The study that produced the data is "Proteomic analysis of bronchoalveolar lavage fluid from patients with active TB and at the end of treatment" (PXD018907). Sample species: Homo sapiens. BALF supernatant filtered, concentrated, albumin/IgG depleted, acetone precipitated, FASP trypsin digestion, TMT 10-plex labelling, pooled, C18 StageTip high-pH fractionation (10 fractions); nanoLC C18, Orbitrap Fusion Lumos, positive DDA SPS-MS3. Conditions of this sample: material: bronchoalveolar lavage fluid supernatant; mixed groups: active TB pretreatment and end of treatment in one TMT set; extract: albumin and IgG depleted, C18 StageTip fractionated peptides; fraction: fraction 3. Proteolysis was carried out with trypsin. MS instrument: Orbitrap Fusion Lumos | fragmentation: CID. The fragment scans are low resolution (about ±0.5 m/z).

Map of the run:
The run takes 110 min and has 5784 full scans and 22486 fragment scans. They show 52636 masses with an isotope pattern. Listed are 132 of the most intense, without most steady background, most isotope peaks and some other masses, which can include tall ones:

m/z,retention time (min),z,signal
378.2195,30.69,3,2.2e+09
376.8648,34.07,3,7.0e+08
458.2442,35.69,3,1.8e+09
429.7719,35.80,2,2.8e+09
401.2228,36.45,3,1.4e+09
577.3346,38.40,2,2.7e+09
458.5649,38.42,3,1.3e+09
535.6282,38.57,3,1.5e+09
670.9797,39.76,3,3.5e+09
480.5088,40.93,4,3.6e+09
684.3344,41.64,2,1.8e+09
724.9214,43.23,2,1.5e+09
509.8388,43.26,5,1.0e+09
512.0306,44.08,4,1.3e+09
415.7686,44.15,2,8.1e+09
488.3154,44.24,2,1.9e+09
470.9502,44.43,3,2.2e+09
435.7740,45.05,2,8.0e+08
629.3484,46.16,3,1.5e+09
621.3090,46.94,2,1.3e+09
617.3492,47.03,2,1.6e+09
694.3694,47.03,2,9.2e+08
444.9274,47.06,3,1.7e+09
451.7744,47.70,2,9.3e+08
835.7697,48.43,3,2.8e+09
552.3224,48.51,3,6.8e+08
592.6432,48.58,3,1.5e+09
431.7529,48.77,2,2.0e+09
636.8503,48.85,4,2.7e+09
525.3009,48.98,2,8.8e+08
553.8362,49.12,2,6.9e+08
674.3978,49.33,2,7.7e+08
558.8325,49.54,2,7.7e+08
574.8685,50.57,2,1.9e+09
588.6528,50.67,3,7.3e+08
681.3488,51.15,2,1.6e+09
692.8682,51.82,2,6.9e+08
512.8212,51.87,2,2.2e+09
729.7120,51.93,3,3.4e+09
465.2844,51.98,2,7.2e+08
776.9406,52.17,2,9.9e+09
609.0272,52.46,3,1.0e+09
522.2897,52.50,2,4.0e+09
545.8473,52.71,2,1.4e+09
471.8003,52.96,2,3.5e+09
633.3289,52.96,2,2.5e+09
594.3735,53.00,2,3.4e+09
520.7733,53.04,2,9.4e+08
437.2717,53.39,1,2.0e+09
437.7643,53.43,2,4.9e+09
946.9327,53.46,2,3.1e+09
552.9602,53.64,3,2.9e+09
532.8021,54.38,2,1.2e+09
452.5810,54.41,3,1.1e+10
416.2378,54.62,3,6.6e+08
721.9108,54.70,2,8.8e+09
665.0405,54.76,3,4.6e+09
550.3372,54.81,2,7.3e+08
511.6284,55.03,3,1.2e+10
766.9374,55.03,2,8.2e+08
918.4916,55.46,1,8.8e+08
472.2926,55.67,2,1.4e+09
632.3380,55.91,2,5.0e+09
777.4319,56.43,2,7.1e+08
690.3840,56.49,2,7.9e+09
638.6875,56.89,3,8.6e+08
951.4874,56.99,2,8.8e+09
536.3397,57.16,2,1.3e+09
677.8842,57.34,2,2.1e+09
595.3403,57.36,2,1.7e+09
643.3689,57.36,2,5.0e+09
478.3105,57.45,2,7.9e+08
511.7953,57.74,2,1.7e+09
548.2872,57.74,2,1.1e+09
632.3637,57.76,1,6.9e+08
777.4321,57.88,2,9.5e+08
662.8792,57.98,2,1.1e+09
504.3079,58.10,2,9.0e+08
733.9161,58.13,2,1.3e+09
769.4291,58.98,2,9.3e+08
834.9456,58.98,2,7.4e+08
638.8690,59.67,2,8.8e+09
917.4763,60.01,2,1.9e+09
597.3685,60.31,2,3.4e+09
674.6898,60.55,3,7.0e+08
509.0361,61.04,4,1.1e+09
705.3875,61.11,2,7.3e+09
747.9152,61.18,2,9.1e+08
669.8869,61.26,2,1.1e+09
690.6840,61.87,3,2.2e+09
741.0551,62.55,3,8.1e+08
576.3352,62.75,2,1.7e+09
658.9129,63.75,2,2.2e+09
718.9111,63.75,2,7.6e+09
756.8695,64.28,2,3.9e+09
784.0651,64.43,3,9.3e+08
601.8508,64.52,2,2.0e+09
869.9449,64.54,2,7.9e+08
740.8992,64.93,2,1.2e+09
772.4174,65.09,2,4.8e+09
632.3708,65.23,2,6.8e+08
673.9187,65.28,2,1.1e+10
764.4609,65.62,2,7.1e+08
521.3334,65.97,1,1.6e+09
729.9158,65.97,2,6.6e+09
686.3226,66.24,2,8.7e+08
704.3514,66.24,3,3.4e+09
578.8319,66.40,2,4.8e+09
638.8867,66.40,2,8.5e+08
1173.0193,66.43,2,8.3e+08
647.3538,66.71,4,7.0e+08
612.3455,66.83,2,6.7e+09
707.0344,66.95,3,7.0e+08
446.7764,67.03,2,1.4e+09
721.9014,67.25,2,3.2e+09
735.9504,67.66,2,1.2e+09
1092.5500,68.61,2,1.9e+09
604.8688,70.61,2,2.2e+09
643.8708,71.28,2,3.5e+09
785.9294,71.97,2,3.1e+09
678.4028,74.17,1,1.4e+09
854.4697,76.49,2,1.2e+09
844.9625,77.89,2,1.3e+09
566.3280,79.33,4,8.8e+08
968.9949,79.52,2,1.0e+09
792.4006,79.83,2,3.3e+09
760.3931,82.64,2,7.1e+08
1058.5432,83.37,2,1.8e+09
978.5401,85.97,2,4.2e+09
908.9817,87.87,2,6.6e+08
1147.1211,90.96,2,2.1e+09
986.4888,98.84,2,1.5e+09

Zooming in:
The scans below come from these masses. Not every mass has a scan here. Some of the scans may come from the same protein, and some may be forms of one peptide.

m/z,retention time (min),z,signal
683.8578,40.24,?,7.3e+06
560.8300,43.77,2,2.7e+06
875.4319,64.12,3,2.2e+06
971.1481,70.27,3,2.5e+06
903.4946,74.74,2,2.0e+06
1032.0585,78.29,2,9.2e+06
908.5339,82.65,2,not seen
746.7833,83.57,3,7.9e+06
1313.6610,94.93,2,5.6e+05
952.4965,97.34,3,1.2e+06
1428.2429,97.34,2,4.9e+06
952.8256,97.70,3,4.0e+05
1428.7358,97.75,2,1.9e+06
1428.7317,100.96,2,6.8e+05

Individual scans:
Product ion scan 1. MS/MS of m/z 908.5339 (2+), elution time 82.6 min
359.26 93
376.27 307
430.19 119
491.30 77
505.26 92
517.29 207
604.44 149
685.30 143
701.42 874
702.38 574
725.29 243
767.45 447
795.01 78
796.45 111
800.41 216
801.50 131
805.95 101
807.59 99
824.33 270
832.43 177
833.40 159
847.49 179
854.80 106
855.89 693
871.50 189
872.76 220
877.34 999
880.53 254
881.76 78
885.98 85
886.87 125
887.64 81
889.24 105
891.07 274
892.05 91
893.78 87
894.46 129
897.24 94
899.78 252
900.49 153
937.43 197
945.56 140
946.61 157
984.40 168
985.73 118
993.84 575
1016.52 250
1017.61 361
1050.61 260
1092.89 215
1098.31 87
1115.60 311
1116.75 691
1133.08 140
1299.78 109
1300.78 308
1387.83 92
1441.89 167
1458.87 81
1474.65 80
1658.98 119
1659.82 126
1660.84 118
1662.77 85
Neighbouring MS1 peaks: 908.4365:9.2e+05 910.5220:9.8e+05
Possible identities:
#1 (tmt)-EASPAFLAVPVEK(tmt), 0.99
Source protein: Alpha-2-macroglobulin (A2M, P01023)
Fragment matches: 701.42: y4 | 1115.60: b9 | 376.27: y1 | 899.78: p-H2O²⁺ | 1016.52: b8 | 800.41: y5 | 517.29: b3 | 871.50: y6 | 832.43: b6 | 604.44: y3 | 685.30: b5 | 945.56: b7 | 801.50: y5+i | 430.19: b2 | 1299.78: y10 | 359.26: b1 or y1-NH3 | 505.26: y2

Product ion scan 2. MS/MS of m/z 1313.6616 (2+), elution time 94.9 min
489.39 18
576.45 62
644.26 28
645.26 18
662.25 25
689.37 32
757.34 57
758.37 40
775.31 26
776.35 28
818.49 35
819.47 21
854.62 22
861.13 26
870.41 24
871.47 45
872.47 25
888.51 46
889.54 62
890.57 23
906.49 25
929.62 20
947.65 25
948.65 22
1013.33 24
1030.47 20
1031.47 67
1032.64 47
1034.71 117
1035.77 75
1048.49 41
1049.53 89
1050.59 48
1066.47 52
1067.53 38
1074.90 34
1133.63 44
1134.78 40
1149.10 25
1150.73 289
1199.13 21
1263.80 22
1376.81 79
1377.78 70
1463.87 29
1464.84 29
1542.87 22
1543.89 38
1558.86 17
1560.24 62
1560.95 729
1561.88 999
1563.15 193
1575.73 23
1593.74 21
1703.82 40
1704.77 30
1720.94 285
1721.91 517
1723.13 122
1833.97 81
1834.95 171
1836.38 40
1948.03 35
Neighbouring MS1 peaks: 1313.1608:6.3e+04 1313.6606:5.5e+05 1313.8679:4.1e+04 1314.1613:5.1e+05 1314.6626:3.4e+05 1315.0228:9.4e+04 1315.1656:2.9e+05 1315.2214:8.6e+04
Possible identities:
#1 ETTFNSLLC(cam)PSGGEVSEELSLK(tmt), 0.99
Source protein: Alpha-2-macroglobulin (A2M, P01023)
Fragment matches: 1560.95: y13 | 1720.94: y14 | 1034.71: y7 | 1049.53: b9-NH3 | 1833.97: y15 | 1376.81: y11 | 1035.77: y7+i | 1377.78: y11+i | 576.45: y3 | 889.54: b8-NH3 | 1066.47: b9 | 1050.59: b9-NH3+i | 888.51: b8-H2O | 1133.63: y8 | 1048.49: b9-H2O | 1703.82: y14-NH3 | 1134.78: y8+i | 1543.89: y13-NH3 | 1067.53: b9+i | 818.49: y5 | 1704.77: y14-NH3+i | 1464.84: y12+i | 1463.87: y12 | 776.35: b7-NH3 | 861.13: y14²⁺ | 947.65: y6 | 906.49: b8 | 662.25: b6-H2O | 1575.73: b15-NH3 | 890.57: b8-NH3+i | 1542.87: y13-H2O | 819.47: y5+i | 929.62: y6-H2O | 489.39: y2

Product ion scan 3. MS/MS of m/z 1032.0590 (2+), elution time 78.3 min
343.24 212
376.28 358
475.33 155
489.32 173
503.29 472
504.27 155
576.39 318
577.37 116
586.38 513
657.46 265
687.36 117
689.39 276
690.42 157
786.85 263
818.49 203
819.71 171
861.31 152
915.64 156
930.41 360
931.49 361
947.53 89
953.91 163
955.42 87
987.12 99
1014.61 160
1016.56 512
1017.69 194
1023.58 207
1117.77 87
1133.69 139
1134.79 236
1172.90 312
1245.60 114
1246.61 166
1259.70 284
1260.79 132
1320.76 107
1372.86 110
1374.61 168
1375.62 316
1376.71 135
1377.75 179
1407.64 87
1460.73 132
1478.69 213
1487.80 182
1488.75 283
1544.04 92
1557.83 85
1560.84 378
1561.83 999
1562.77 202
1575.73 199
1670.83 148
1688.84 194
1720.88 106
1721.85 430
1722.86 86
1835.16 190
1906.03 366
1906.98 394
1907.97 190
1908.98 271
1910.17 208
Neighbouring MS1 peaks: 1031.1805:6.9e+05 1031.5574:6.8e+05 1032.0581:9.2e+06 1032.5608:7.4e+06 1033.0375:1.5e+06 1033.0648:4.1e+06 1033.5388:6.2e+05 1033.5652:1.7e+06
Compared with scan 2, this peptide measures about 563.21 Da lighter. The peaks in common include scan 2's y2, y3, y5, y6, y8, y11, y13 and y14. Moved by the same mass: that scan's b8 to 343.24 (b1 here), b9 to 503.29 (b2 here).
Possible identities:
#1 (tmt)-LC(cam)PSGGEVSEELSLK(tmt), 0.99
Source protein: Alpha-2-macroglobulin (A2M, P01023)
Fragment matches: 503.29: b2 | 1560.84: y13 | 930.41: b7 | 376.28: y1 | 576.39: y3 | 689.39: y4 | 343.24: b1 | 818.49: y5 | 1487.80: b12 | 489.32: y2 | 1374.61: b11 | 690.42: y4+i | 475.33: a2 | 504.27: b2+i | 1133.69: y8 | 1376.71: y11 | 687.36: b4 | 577.37: y3+i | 1245.60: b10 | 1720.88: y14 | 947.53: y6

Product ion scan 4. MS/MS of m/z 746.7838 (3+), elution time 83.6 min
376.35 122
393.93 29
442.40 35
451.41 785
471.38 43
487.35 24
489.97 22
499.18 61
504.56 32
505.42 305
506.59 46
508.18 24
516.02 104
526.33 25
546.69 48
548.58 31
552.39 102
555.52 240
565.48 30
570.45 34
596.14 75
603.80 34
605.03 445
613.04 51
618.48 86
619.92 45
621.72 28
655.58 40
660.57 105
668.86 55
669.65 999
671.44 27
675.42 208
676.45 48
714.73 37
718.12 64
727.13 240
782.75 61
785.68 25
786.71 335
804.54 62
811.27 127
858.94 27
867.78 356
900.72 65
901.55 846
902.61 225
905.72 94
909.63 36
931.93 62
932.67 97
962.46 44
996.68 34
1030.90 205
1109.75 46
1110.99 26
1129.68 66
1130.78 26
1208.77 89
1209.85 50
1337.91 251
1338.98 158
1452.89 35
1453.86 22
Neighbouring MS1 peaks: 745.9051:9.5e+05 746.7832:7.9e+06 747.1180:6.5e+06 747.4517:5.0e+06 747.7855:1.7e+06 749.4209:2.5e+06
Possible identities:
#1 DTVIK(tmt)PLLVEPEGLEK(tmt), 0.99
Source protein: Alpha-2-macroglobulin (A2M, P01023)
Fragment matches: 669.65: b10²⁺ | 901.55: y6 | 451.41: y6²⁺ | 605.03: b9²⁺ | 867.78: b14²⁺ | 786.71: b5 | 505.42: y2 | 1337.91: b10 | 727.13: y11²⁺ | 555.52: b8²⁺ | 902.61: y6+i | 675.42: y4 | 1338.98: b10+i | 811.27: b13²⁺ | 376.35: y1 | 660.57: b10-H2O²⁺ | 516.02: y7²⁺ | 905.72: y12²⁺ | 1208.77: b9 | 618.48: y3 | 1129.68: y8 | 804.54: y5 | 782.75: b12²⁺ | 1209.85: b9+i | 676.45: y4+i | 1109.75: b8 | 506.59: y2+i | 1452.89: y11 | 996.68: b7 | 565.48: y8²⁺ | 1130.78: y8+i | 487.35: y2-H2O | 1453.86: y11+i

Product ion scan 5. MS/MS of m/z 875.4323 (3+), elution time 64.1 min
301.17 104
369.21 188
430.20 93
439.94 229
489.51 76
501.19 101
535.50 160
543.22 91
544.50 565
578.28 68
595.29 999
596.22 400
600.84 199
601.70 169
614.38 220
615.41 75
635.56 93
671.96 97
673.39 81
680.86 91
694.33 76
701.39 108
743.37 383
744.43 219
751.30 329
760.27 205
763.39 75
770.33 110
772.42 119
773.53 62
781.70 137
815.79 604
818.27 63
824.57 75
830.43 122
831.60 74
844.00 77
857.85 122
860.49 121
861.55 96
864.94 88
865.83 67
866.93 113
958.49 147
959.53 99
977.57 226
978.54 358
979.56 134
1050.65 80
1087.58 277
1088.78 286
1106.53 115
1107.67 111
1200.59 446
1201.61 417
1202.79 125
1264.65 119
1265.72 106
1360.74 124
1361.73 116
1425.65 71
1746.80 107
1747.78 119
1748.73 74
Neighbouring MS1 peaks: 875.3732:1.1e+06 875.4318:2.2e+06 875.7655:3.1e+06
Possible identities:
#1 (tmt)-AEALESQELC(cam)GTEVPSVPEHGR, 0.99
Source protein: Alpha-2-macroglobulin (A2M, P01023)
Fragment matches: 595.29: y5 | 544.50: b8²⁺ | 1200.59: b9 | 1201.61: b9+i | 596.22: y5+i | 743.37: b5 | 1087.58: b8 | 439.94: y8²⁺ | 977.57: y9 | 614.38: b4 | 744.43: b5+i | 760.27: b12²⁺ or y14-H2O²⁺ | 600.84: b9²⁺ | 369.21: y3 | 958.49: b7 | 1360.74: b10 | 830.43: b6 | 860.49: y8-H2O | 1747.78: b14+i | 1264.65: y12 | 1361.73: b10+i | 1106.53: y10 | 1746.80: b14 | 1265.72: y12+i | 301.17: b1 | 501.19: b3 | 430.20: b2 | 680.86: b10²⁺ | 864.94: b14-H2O²⁺ | 694.33: y6 | 489.51: y9²⁺ | 615.41: b4+i | 763.39: y7-H2O | 824.57: b13²⁺ | 831.60: b6+i | 578.28: y5-NH3

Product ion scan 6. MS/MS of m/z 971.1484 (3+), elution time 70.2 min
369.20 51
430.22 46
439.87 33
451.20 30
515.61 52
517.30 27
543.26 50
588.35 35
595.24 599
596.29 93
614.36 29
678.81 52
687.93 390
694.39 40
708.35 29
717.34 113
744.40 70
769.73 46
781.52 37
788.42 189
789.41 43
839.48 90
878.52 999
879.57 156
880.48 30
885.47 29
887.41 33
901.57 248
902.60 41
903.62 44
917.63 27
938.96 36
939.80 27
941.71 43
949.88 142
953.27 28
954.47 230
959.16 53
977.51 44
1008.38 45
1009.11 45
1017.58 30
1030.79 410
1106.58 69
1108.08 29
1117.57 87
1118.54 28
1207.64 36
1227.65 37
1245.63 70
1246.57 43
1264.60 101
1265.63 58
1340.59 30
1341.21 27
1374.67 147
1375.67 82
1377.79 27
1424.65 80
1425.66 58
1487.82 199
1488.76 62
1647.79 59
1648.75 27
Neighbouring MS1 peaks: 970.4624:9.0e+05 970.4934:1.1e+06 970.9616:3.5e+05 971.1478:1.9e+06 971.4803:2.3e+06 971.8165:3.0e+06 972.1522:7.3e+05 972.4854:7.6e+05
Against scan 5, the neutral mass is about 287.15 Da heavier. Recurring here: scan 5's y3, y5, y6, y8²⁺, y9, y10 and y12. Shifted by that mass: that scan's b1 to 588.35 (b4 here), b2 to 717.34 (b5 here), b3 to 788.42 (b6 here), b4 to 901.57 (b7 here), b6 to 1117.57 (b9 here).
Possible identities:
#1 (tmt)-TVSAEALESQELC(cam)GTEVPSVPEHGR, 0.99
Source protein: Alpha-2-macroglobulin (A2M, P01023)
Fragment matches: 878.52: y8 | 595.24: y5 | 687.93: b11²⁺ | 901.57: b7 | 1487.82: b12 | 788.42: b6 | 879.57: y8+i | 1374.67: b11 | 717.34: b5 | 1264.60: y12 | 596.29: y5+i | 1117.57: b9 | 1375.67: b11+i | 1424.65: y13 | 1245.63: b10 | 744.40: b12²⁺ | 1106.58: y10 | 1488.76: b12+i | 1647.79: b13 | 1265.63: y12+i | 1425.66: y13+i | 369.20: y3 | 430.22: b2 | 977.51: y9 | 903.62: b15²⁺ | 789.41: b6+i | 902.60: b7+i | 694.39: y6 | 781.52: y7 | 1227.65: b10-H2O | 1207.64: y11 | 588.35: b4 | 439.87: y8²⁺ | 1340.59: b23²⁺ | 1017.58: b17²⁺ | 1118.54: b9+i | 517.30: b3

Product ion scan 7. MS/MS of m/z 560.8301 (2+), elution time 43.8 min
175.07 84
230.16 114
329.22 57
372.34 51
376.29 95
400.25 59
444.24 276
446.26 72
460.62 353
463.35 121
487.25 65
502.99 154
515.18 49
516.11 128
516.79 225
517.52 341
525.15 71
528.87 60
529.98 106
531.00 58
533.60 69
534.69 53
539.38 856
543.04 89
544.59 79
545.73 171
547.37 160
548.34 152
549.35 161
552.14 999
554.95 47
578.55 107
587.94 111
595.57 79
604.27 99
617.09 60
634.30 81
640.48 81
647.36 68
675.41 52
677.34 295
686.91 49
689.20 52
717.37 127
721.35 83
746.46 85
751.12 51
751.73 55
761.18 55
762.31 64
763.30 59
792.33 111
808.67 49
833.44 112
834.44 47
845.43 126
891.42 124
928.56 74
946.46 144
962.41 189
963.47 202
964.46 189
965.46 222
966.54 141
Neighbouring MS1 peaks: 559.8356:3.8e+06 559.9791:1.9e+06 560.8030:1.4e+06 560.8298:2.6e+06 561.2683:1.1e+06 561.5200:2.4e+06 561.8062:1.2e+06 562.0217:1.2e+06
Possible identities:
#1 (tmt)-GISSTASLR, 0.99
Source protein: Alpha-2-macroglobulin (A2M, P01023) (or a close relative)
Fragment matches: 552.14: p-H2O²⁺ | 547.37: y5 | 946.46: b8 | 833.44: b7 | 746.46: b6 | 175.07: y1 | 721.35: y7 | 634.30: y6 | 928.56: b8-H2O | 446.26: y4 | 647.36: a5 | 487.25: b3 | 400.25: b2 | 675.41: b5 | 372.34: a2

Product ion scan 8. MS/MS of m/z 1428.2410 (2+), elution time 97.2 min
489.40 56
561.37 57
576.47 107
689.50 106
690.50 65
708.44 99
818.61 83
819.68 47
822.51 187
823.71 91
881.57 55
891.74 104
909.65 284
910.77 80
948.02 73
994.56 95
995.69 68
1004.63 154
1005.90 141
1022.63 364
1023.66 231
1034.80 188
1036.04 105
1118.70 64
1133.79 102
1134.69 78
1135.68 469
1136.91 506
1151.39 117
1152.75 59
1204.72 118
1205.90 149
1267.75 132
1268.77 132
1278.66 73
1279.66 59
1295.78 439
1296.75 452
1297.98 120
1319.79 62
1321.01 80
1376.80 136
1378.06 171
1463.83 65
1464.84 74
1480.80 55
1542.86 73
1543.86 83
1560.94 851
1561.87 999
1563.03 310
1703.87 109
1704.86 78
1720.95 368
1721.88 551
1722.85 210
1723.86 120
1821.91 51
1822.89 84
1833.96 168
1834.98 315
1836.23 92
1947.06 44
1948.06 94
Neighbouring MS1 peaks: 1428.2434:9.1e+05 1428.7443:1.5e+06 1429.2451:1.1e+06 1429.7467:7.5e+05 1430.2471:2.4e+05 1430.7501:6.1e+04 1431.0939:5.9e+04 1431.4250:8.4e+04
Compared with scan 2, this peptide measures about 229.16 Da heavier. Shared peaks include scan 2's y5, y7, y8, y11, y12, y13, y14 and y15. Shifted by that mass: scan 2's b8 to 1135.68, b9 to 1295.78.
Possible identities:
#1 (tmt)-ETTFNSLLC(cam)PSGGEVSEELSLK(tmt), 0.99
Source protein: Alpha-2-macroglobulin (A2M, P01023)
Fragment matches: 1561.87: y13+i | 1560.94: y13 | 1135.68: b8 | 1295.78: b9 | 1720.95: y14 | 1022.63: b7 | 909.65: b6 | 1023.66: b7+i | 1034.80: y7 | 822.51: b5 | 1833.96: y15 | 1004.63: b7-H2O | 1376.80: y11 | 1267.75: a9 | 1703.87: y14-NH3 | 576.47: y3 | 689.50: y4 | 1133.79: y8 | 708.44: b4 | 994.56: a7 | 823.71: b5+i | 818.61: y5 | 1543.86: y13-NH3 | 910.77: b6+i | 1134.69: y8+i | 1278.66: b9-NH3 | 1542.86: y13-H2O | 1463.83: y12 | 1118.70: b8-NH3 | 1319.79: y10 | 1279.66: b9-NH3+i | 561.37: b3 | 489.40: y2 | 881.57: a6 | 1821.91: b15 | 819.68: y5+i | 1947.06: y16

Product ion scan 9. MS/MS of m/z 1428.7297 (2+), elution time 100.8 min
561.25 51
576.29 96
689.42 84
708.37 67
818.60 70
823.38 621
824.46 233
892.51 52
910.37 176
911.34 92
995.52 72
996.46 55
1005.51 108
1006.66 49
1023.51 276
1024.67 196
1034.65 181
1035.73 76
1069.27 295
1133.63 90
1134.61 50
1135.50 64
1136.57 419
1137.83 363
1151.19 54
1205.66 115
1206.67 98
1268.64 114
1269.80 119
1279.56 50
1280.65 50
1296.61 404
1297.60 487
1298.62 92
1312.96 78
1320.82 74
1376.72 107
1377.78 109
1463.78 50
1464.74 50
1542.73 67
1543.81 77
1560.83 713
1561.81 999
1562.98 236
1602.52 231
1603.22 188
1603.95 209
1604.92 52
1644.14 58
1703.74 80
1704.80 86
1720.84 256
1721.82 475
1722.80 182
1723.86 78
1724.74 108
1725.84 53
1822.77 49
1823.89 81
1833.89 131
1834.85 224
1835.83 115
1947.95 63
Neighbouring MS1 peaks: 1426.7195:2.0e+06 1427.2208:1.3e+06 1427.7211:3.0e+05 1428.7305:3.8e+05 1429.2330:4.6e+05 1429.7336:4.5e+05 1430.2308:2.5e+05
Relative to scan 8, this peptide measures about 0.98 Da heavier. Shared peaks include that scan's y5, y7, y8, y11, y12, y13, y14 and y15.
Possible identities:
#1 (tmt)-ETTFN(deam)SLLC(cam)PSGGEVSEELSLK(tmt), 0.98
Source protein: Alpha-2-macroglobulin (A2M, P01023)
Fragment matches: 1560.83: y13 | 823.38: b5 | 1136.57: b8 | 1296.61: b9 | 1023.51: b7 | 1720.84: y14 | 824.46: b5+i | 1024.67: b7+i | 1034.65: y7 | 910.37: b6 | 1833.89: y15 | 1268.64: a9 | 1377.78: y11+i | 1005.51: b7-H2O | 1376.72: y11 | 576.29: y3 | 911.34: b6+i | 1133.63: y8 | 1704.80: y14-NH3+i | 689.42: y4 | 1703.74: y14-NH3 | 1543.81: y13-NH3 | 1035.73: y7+i | 995.52: a7 | 818.60: y5 | 1542.73: y13-H2O | 708.37: b4 | 892.51: b6-H2O | 561.25: b3 | 1134.61: y8+i | 1463.78: y12 | 1464.74: y12+i | 1280.65: b9-NH3+i | 1279.56: b9-NH3 | 1822.77: b15 | 1006.66: b7-H2O+i

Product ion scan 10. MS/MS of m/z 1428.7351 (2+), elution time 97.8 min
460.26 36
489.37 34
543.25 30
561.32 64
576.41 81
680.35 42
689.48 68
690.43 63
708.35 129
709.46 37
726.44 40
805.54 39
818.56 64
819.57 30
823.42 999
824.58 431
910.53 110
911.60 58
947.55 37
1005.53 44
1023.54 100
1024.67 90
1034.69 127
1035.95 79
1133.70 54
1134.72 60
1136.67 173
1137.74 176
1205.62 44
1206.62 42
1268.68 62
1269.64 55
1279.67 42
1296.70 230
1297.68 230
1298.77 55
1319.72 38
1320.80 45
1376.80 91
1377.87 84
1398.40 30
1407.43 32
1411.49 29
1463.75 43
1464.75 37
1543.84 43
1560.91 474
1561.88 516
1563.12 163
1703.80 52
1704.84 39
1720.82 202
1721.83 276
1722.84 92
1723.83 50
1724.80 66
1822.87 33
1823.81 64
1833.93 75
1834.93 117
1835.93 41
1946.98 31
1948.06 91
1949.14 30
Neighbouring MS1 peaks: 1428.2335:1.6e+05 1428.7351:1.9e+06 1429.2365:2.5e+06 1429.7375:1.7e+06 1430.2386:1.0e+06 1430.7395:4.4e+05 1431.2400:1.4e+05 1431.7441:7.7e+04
The same precursor as scan 9, but 3 min earlier. Shared peaks include that scan's y4, y5, y7, y8, y11, y13, y14 and y15.
Possible identities:
#1 (tmt)-ETTFN(deam)SLLC(cam)PSGGEVSEELSLK(tmt), 0.98
Source protein: Alpha-2-macroglobulin (A2M, P01023)
Fragment matches: 823.42: b5 | 1561.88: y13+i | 1560.91: y13 | 824.58: b5+i | 1296.70: b9 | 1297.68: b9+i | 1720.82: y14 | 1136.67: b8 | 708.35: b4 | 1034.69: y7 | 910.53: b6 | 1023.54: b7 | 1376.80: y11 | 1377.87: y11+i | 576.41: y3 | 1833.93: y15 | 689.48: y4 | 1724.80: b14+i | 818.56: y5 | 561.32: b3 | 1268.68: a9 | 911.60: b6+i | 1133.70: y8 | 1703.80: y14-NH3 | 1723.83: b14 | 1005.53: b7-H2O | 1543.84: y13-NH3 | 1279.67: b9-NH3 | 680.35: a4 | 1704.84: y14-NH3+i | 805.54: b5-H2O | 1319.72: y10 | 947.55: y6 | 709.46: b4+i | 460.26: b2 | 489.37: y2 | 1822.87: b15 | 1946.98: y16 | 819.57: y5+i | 543.25: b3-H2O

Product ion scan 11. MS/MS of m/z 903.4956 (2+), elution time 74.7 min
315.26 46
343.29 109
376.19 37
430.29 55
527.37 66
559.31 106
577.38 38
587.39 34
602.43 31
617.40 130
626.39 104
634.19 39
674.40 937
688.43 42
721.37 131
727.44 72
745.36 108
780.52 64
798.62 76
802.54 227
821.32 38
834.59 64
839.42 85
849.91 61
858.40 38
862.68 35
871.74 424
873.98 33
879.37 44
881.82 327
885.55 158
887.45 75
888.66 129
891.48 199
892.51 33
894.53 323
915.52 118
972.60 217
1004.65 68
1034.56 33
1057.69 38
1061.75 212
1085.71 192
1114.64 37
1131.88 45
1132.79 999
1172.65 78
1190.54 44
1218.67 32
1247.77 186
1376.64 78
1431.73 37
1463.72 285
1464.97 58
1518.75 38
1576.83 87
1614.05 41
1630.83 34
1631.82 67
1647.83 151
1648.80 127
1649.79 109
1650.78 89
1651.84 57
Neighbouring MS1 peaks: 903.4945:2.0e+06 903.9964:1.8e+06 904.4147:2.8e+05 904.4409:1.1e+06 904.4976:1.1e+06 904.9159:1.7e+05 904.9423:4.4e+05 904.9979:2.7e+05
Compared with scan 7, the neutral mass is about 685.33 Da heavier. The peaks in common include that scan's y7. Shifted by that mass: scan 7's b2 to 1085.71 (b9 here), b3 to 1172.65 (b10 here), b6 to 1431.73 (b13 here), b7 to 1518.75 (b14 here), b8 to 1631.82 (b15 here).
Possible identities:
#1 (tmt)-LSEDAGLGISSTASLR, 0.99
Source protein: Alpha-2-macroglobulin (A2M, P01023) (or a close relative)
Fragment matches: 1132.79: y12 | 674.40: b4 | 894.53: p-H2O²⁺ | 1463.72: y15 | 802.54: b6 | 972.60: b8 | 1061.75: y11 | 891.48: y9 | 1085.71: b9 | 1247.77: y13 | 721.37: y7 | 617.40: y6-NH3 | 915.52: b7 | 343.29: b1 | 745.36: b5 | 559.31: b3 | 1376.64: y14 | 1172.65: b10 | 887.45: a7 | 727.44: b5-H2O | 1004.65: y10 | 1631.82: b15 | 834.59: y8 | 430.29: b2 | 315.26: a1 | 1614.05: b15-H2O | 1057.69: a9 | 1518.75: b14 | 1114.64: y12-H2O | 1431.73: b13 | 892.51: y9+i

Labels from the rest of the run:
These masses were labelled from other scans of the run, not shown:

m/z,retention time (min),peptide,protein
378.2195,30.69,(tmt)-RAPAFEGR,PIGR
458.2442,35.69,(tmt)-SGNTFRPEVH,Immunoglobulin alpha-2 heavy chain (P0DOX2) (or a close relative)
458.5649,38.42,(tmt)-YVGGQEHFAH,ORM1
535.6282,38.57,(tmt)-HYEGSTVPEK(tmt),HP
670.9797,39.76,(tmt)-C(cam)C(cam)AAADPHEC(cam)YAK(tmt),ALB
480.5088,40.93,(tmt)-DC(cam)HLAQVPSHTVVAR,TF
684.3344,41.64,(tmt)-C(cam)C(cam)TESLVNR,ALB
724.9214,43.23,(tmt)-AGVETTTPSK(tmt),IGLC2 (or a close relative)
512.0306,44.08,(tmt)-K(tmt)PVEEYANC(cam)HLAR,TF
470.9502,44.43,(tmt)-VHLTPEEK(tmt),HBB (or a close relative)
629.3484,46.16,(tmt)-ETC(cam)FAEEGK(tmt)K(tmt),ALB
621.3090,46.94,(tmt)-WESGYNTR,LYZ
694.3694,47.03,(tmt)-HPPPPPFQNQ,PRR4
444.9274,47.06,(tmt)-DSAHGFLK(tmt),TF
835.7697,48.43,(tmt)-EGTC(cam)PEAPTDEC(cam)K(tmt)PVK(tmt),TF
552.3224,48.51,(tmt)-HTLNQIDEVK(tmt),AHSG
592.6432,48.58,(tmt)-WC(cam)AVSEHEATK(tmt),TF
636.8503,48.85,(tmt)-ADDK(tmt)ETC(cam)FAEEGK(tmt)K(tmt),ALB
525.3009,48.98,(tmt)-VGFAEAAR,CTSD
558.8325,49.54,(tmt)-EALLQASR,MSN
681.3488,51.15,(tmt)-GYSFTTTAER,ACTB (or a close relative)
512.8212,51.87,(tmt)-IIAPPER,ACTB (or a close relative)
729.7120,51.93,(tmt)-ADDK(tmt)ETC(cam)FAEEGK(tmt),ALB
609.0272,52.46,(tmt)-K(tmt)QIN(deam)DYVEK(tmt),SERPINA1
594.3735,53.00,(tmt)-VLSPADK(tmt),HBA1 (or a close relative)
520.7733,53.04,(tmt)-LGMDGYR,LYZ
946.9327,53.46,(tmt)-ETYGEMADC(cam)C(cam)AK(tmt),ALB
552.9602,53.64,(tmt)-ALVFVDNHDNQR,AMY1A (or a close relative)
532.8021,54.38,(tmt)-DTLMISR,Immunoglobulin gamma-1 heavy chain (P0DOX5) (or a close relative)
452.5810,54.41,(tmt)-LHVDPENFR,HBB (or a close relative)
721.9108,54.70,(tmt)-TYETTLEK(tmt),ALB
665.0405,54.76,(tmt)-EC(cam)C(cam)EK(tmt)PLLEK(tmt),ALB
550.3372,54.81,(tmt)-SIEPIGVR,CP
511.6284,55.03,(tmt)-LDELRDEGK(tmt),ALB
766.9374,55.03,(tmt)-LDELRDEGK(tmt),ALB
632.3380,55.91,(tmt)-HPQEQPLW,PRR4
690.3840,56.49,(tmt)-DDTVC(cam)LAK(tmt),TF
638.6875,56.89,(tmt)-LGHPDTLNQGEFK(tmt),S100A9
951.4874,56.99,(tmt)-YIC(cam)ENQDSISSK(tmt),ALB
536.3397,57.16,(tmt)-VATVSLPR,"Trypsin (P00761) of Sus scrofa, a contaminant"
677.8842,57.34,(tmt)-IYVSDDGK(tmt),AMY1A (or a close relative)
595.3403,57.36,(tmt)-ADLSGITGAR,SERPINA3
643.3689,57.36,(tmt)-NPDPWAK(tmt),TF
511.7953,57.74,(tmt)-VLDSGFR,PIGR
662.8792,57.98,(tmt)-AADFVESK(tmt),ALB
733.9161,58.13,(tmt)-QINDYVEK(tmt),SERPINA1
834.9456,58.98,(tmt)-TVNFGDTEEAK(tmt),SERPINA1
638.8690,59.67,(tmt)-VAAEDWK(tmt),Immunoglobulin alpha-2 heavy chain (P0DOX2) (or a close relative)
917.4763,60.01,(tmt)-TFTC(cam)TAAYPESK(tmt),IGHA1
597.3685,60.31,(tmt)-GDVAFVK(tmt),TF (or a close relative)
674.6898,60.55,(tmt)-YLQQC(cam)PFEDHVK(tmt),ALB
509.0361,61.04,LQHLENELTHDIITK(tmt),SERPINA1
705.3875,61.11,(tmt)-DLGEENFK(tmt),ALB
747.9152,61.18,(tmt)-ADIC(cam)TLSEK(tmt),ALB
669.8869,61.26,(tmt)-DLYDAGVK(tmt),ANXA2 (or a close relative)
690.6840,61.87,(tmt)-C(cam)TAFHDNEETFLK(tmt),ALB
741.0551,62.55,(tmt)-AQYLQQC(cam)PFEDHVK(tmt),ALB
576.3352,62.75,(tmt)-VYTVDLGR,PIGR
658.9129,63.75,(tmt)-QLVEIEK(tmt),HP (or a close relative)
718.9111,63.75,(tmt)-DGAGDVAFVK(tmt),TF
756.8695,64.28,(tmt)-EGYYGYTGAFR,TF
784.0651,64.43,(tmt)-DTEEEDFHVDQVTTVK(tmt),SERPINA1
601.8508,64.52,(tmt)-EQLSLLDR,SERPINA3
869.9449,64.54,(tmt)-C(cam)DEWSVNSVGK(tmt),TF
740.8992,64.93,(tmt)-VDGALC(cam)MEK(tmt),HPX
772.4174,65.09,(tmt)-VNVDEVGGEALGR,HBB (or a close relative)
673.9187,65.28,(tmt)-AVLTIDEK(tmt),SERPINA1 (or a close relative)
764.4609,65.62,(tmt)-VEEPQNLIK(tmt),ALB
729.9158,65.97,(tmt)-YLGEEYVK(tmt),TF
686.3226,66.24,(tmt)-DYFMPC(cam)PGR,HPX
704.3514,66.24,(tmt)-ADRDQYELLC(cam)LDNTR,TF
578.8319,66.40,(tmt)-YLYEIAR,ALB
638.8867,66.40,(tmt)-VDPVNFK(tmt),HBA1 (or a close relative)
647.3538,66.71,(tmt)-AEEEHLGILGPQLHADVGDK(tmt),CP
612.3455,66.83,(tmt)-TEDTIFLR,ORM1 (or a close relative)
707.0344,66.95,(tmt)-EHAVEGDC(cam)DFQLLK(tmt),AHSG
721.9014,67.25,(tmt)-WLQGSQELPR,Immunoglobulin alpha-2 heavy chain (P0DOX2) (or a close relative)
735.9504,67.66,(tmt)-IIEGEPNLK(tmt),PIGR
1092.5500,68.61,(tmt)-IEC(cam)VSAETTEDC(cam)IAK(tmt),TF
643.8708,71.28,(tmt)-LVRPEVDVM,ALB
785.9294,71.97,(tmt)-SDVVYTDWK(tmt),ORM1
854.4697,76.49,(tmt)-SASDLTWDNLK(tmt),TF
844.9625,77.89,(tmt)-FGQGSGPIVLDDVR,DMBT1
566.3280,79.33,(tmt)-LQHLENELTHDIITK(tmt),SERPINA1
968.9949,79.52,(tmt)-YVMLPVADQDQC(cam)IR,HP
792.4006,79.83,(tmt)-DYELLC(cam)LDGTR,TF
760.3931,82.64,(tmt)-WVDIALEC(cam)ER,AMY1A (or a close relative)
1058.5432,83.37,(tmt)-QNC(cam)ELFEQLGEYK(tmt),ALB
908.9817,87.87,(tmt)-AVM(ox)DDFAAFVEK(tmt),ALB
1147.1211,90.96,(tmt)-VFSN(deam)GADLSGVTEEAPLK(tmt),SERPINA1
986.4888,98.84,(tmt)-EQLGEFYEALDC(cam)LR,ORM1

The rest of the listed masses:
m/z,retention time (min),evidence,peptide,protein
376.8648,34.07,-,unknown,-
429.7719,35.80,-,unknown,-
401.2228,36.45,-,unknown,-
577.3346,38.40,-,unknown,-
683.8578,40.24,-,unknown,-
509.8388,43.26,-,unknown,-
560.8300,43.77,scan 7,(tmt)-GISSTASLR,A2M (or a close relative)
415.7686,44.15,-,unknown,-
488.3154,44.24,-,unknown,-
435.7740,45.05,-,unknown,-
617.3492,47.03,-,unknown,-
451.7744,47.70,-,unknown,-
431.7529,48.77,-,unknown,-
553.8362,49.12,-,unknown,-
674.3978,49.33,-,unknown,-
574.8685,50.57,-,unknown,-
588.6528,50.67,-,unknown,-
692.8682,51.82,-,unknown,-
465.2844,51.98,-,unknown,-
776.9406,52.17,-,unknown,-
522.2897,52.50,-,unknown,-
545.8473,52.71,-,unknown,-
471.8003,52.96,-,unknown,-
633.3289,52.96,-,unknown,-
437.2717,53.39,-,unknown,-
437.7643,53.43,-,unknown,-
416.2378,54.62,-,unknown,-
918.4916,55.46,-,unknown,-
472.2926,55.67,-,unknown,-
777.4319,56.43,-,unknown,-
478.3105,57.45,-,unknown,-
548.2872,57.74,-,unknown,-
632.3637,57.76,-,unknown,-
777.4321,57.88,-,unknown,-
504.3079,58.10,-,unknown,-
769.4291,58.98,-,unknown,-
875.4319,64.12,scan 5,(tmt)-AEALESQELC(cam)GTEVPSVPEHGR,A2M
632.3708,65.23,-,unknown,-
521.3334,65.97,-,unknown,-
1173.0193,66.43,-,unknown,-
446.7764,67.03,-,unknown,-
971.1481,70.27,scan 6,(tmt)-TVSAEALESQELC(cam)GTEVPSVPEHGR,A2M
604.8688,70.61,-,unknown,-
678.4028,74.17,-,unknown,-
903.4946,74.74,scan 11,(tmt)-LSEDAGLGISSTASLR,A2M (or a close relative)
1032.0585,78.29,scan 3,(tmt)-LC(cam)PSGGEVSEELSLK(tmt),A2M
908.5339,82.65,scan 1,(tmt)-EASPAFLAVPVEK(tmt),A2M
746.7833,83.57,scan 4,DTVIK(tmt)PLLVEPEGLEK(tmt),A2M
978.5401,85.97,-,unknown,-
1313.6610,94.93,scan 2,ETTFNSLLC(cam)PSGGEVSEELSLK(tmt),A2M
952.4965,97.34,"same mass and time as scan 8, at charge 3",(tmt)-ETTFNSLLC(cam)PSGGEVSEELSLK(tmt),A2M
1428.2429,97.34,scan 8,(tmt)-ETTFNSLLC(cam)PSGGEVSEELSLK(tmt),A2M
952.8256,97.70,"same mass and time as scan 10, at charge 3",(tmt)-ETTFN(deam)SLLC(cam)PSGGEVSEELSLK(tmt),A2M
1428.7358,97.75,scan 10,(tmt)-ETTFN(deam)SLLC(cam)PSGGEVSEELSLK(tmt),A2M
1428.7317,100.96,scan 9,(tmt)-ETTFN(deam)SLLC(cam)PSGGEVSEELSLK(tmt),A2M

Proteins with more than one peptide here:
- Scans 1, 2, 3, 4, 5, 6, 7, 8, 9, 10 and 11: 8 peptides of Alpha-2-macroglobulin (A2M, P01023). These scans cover residues 772-787, 829-841, 871-895 and 897-934 of its 1474 residues. 2 of the peptides could also come from a close relative.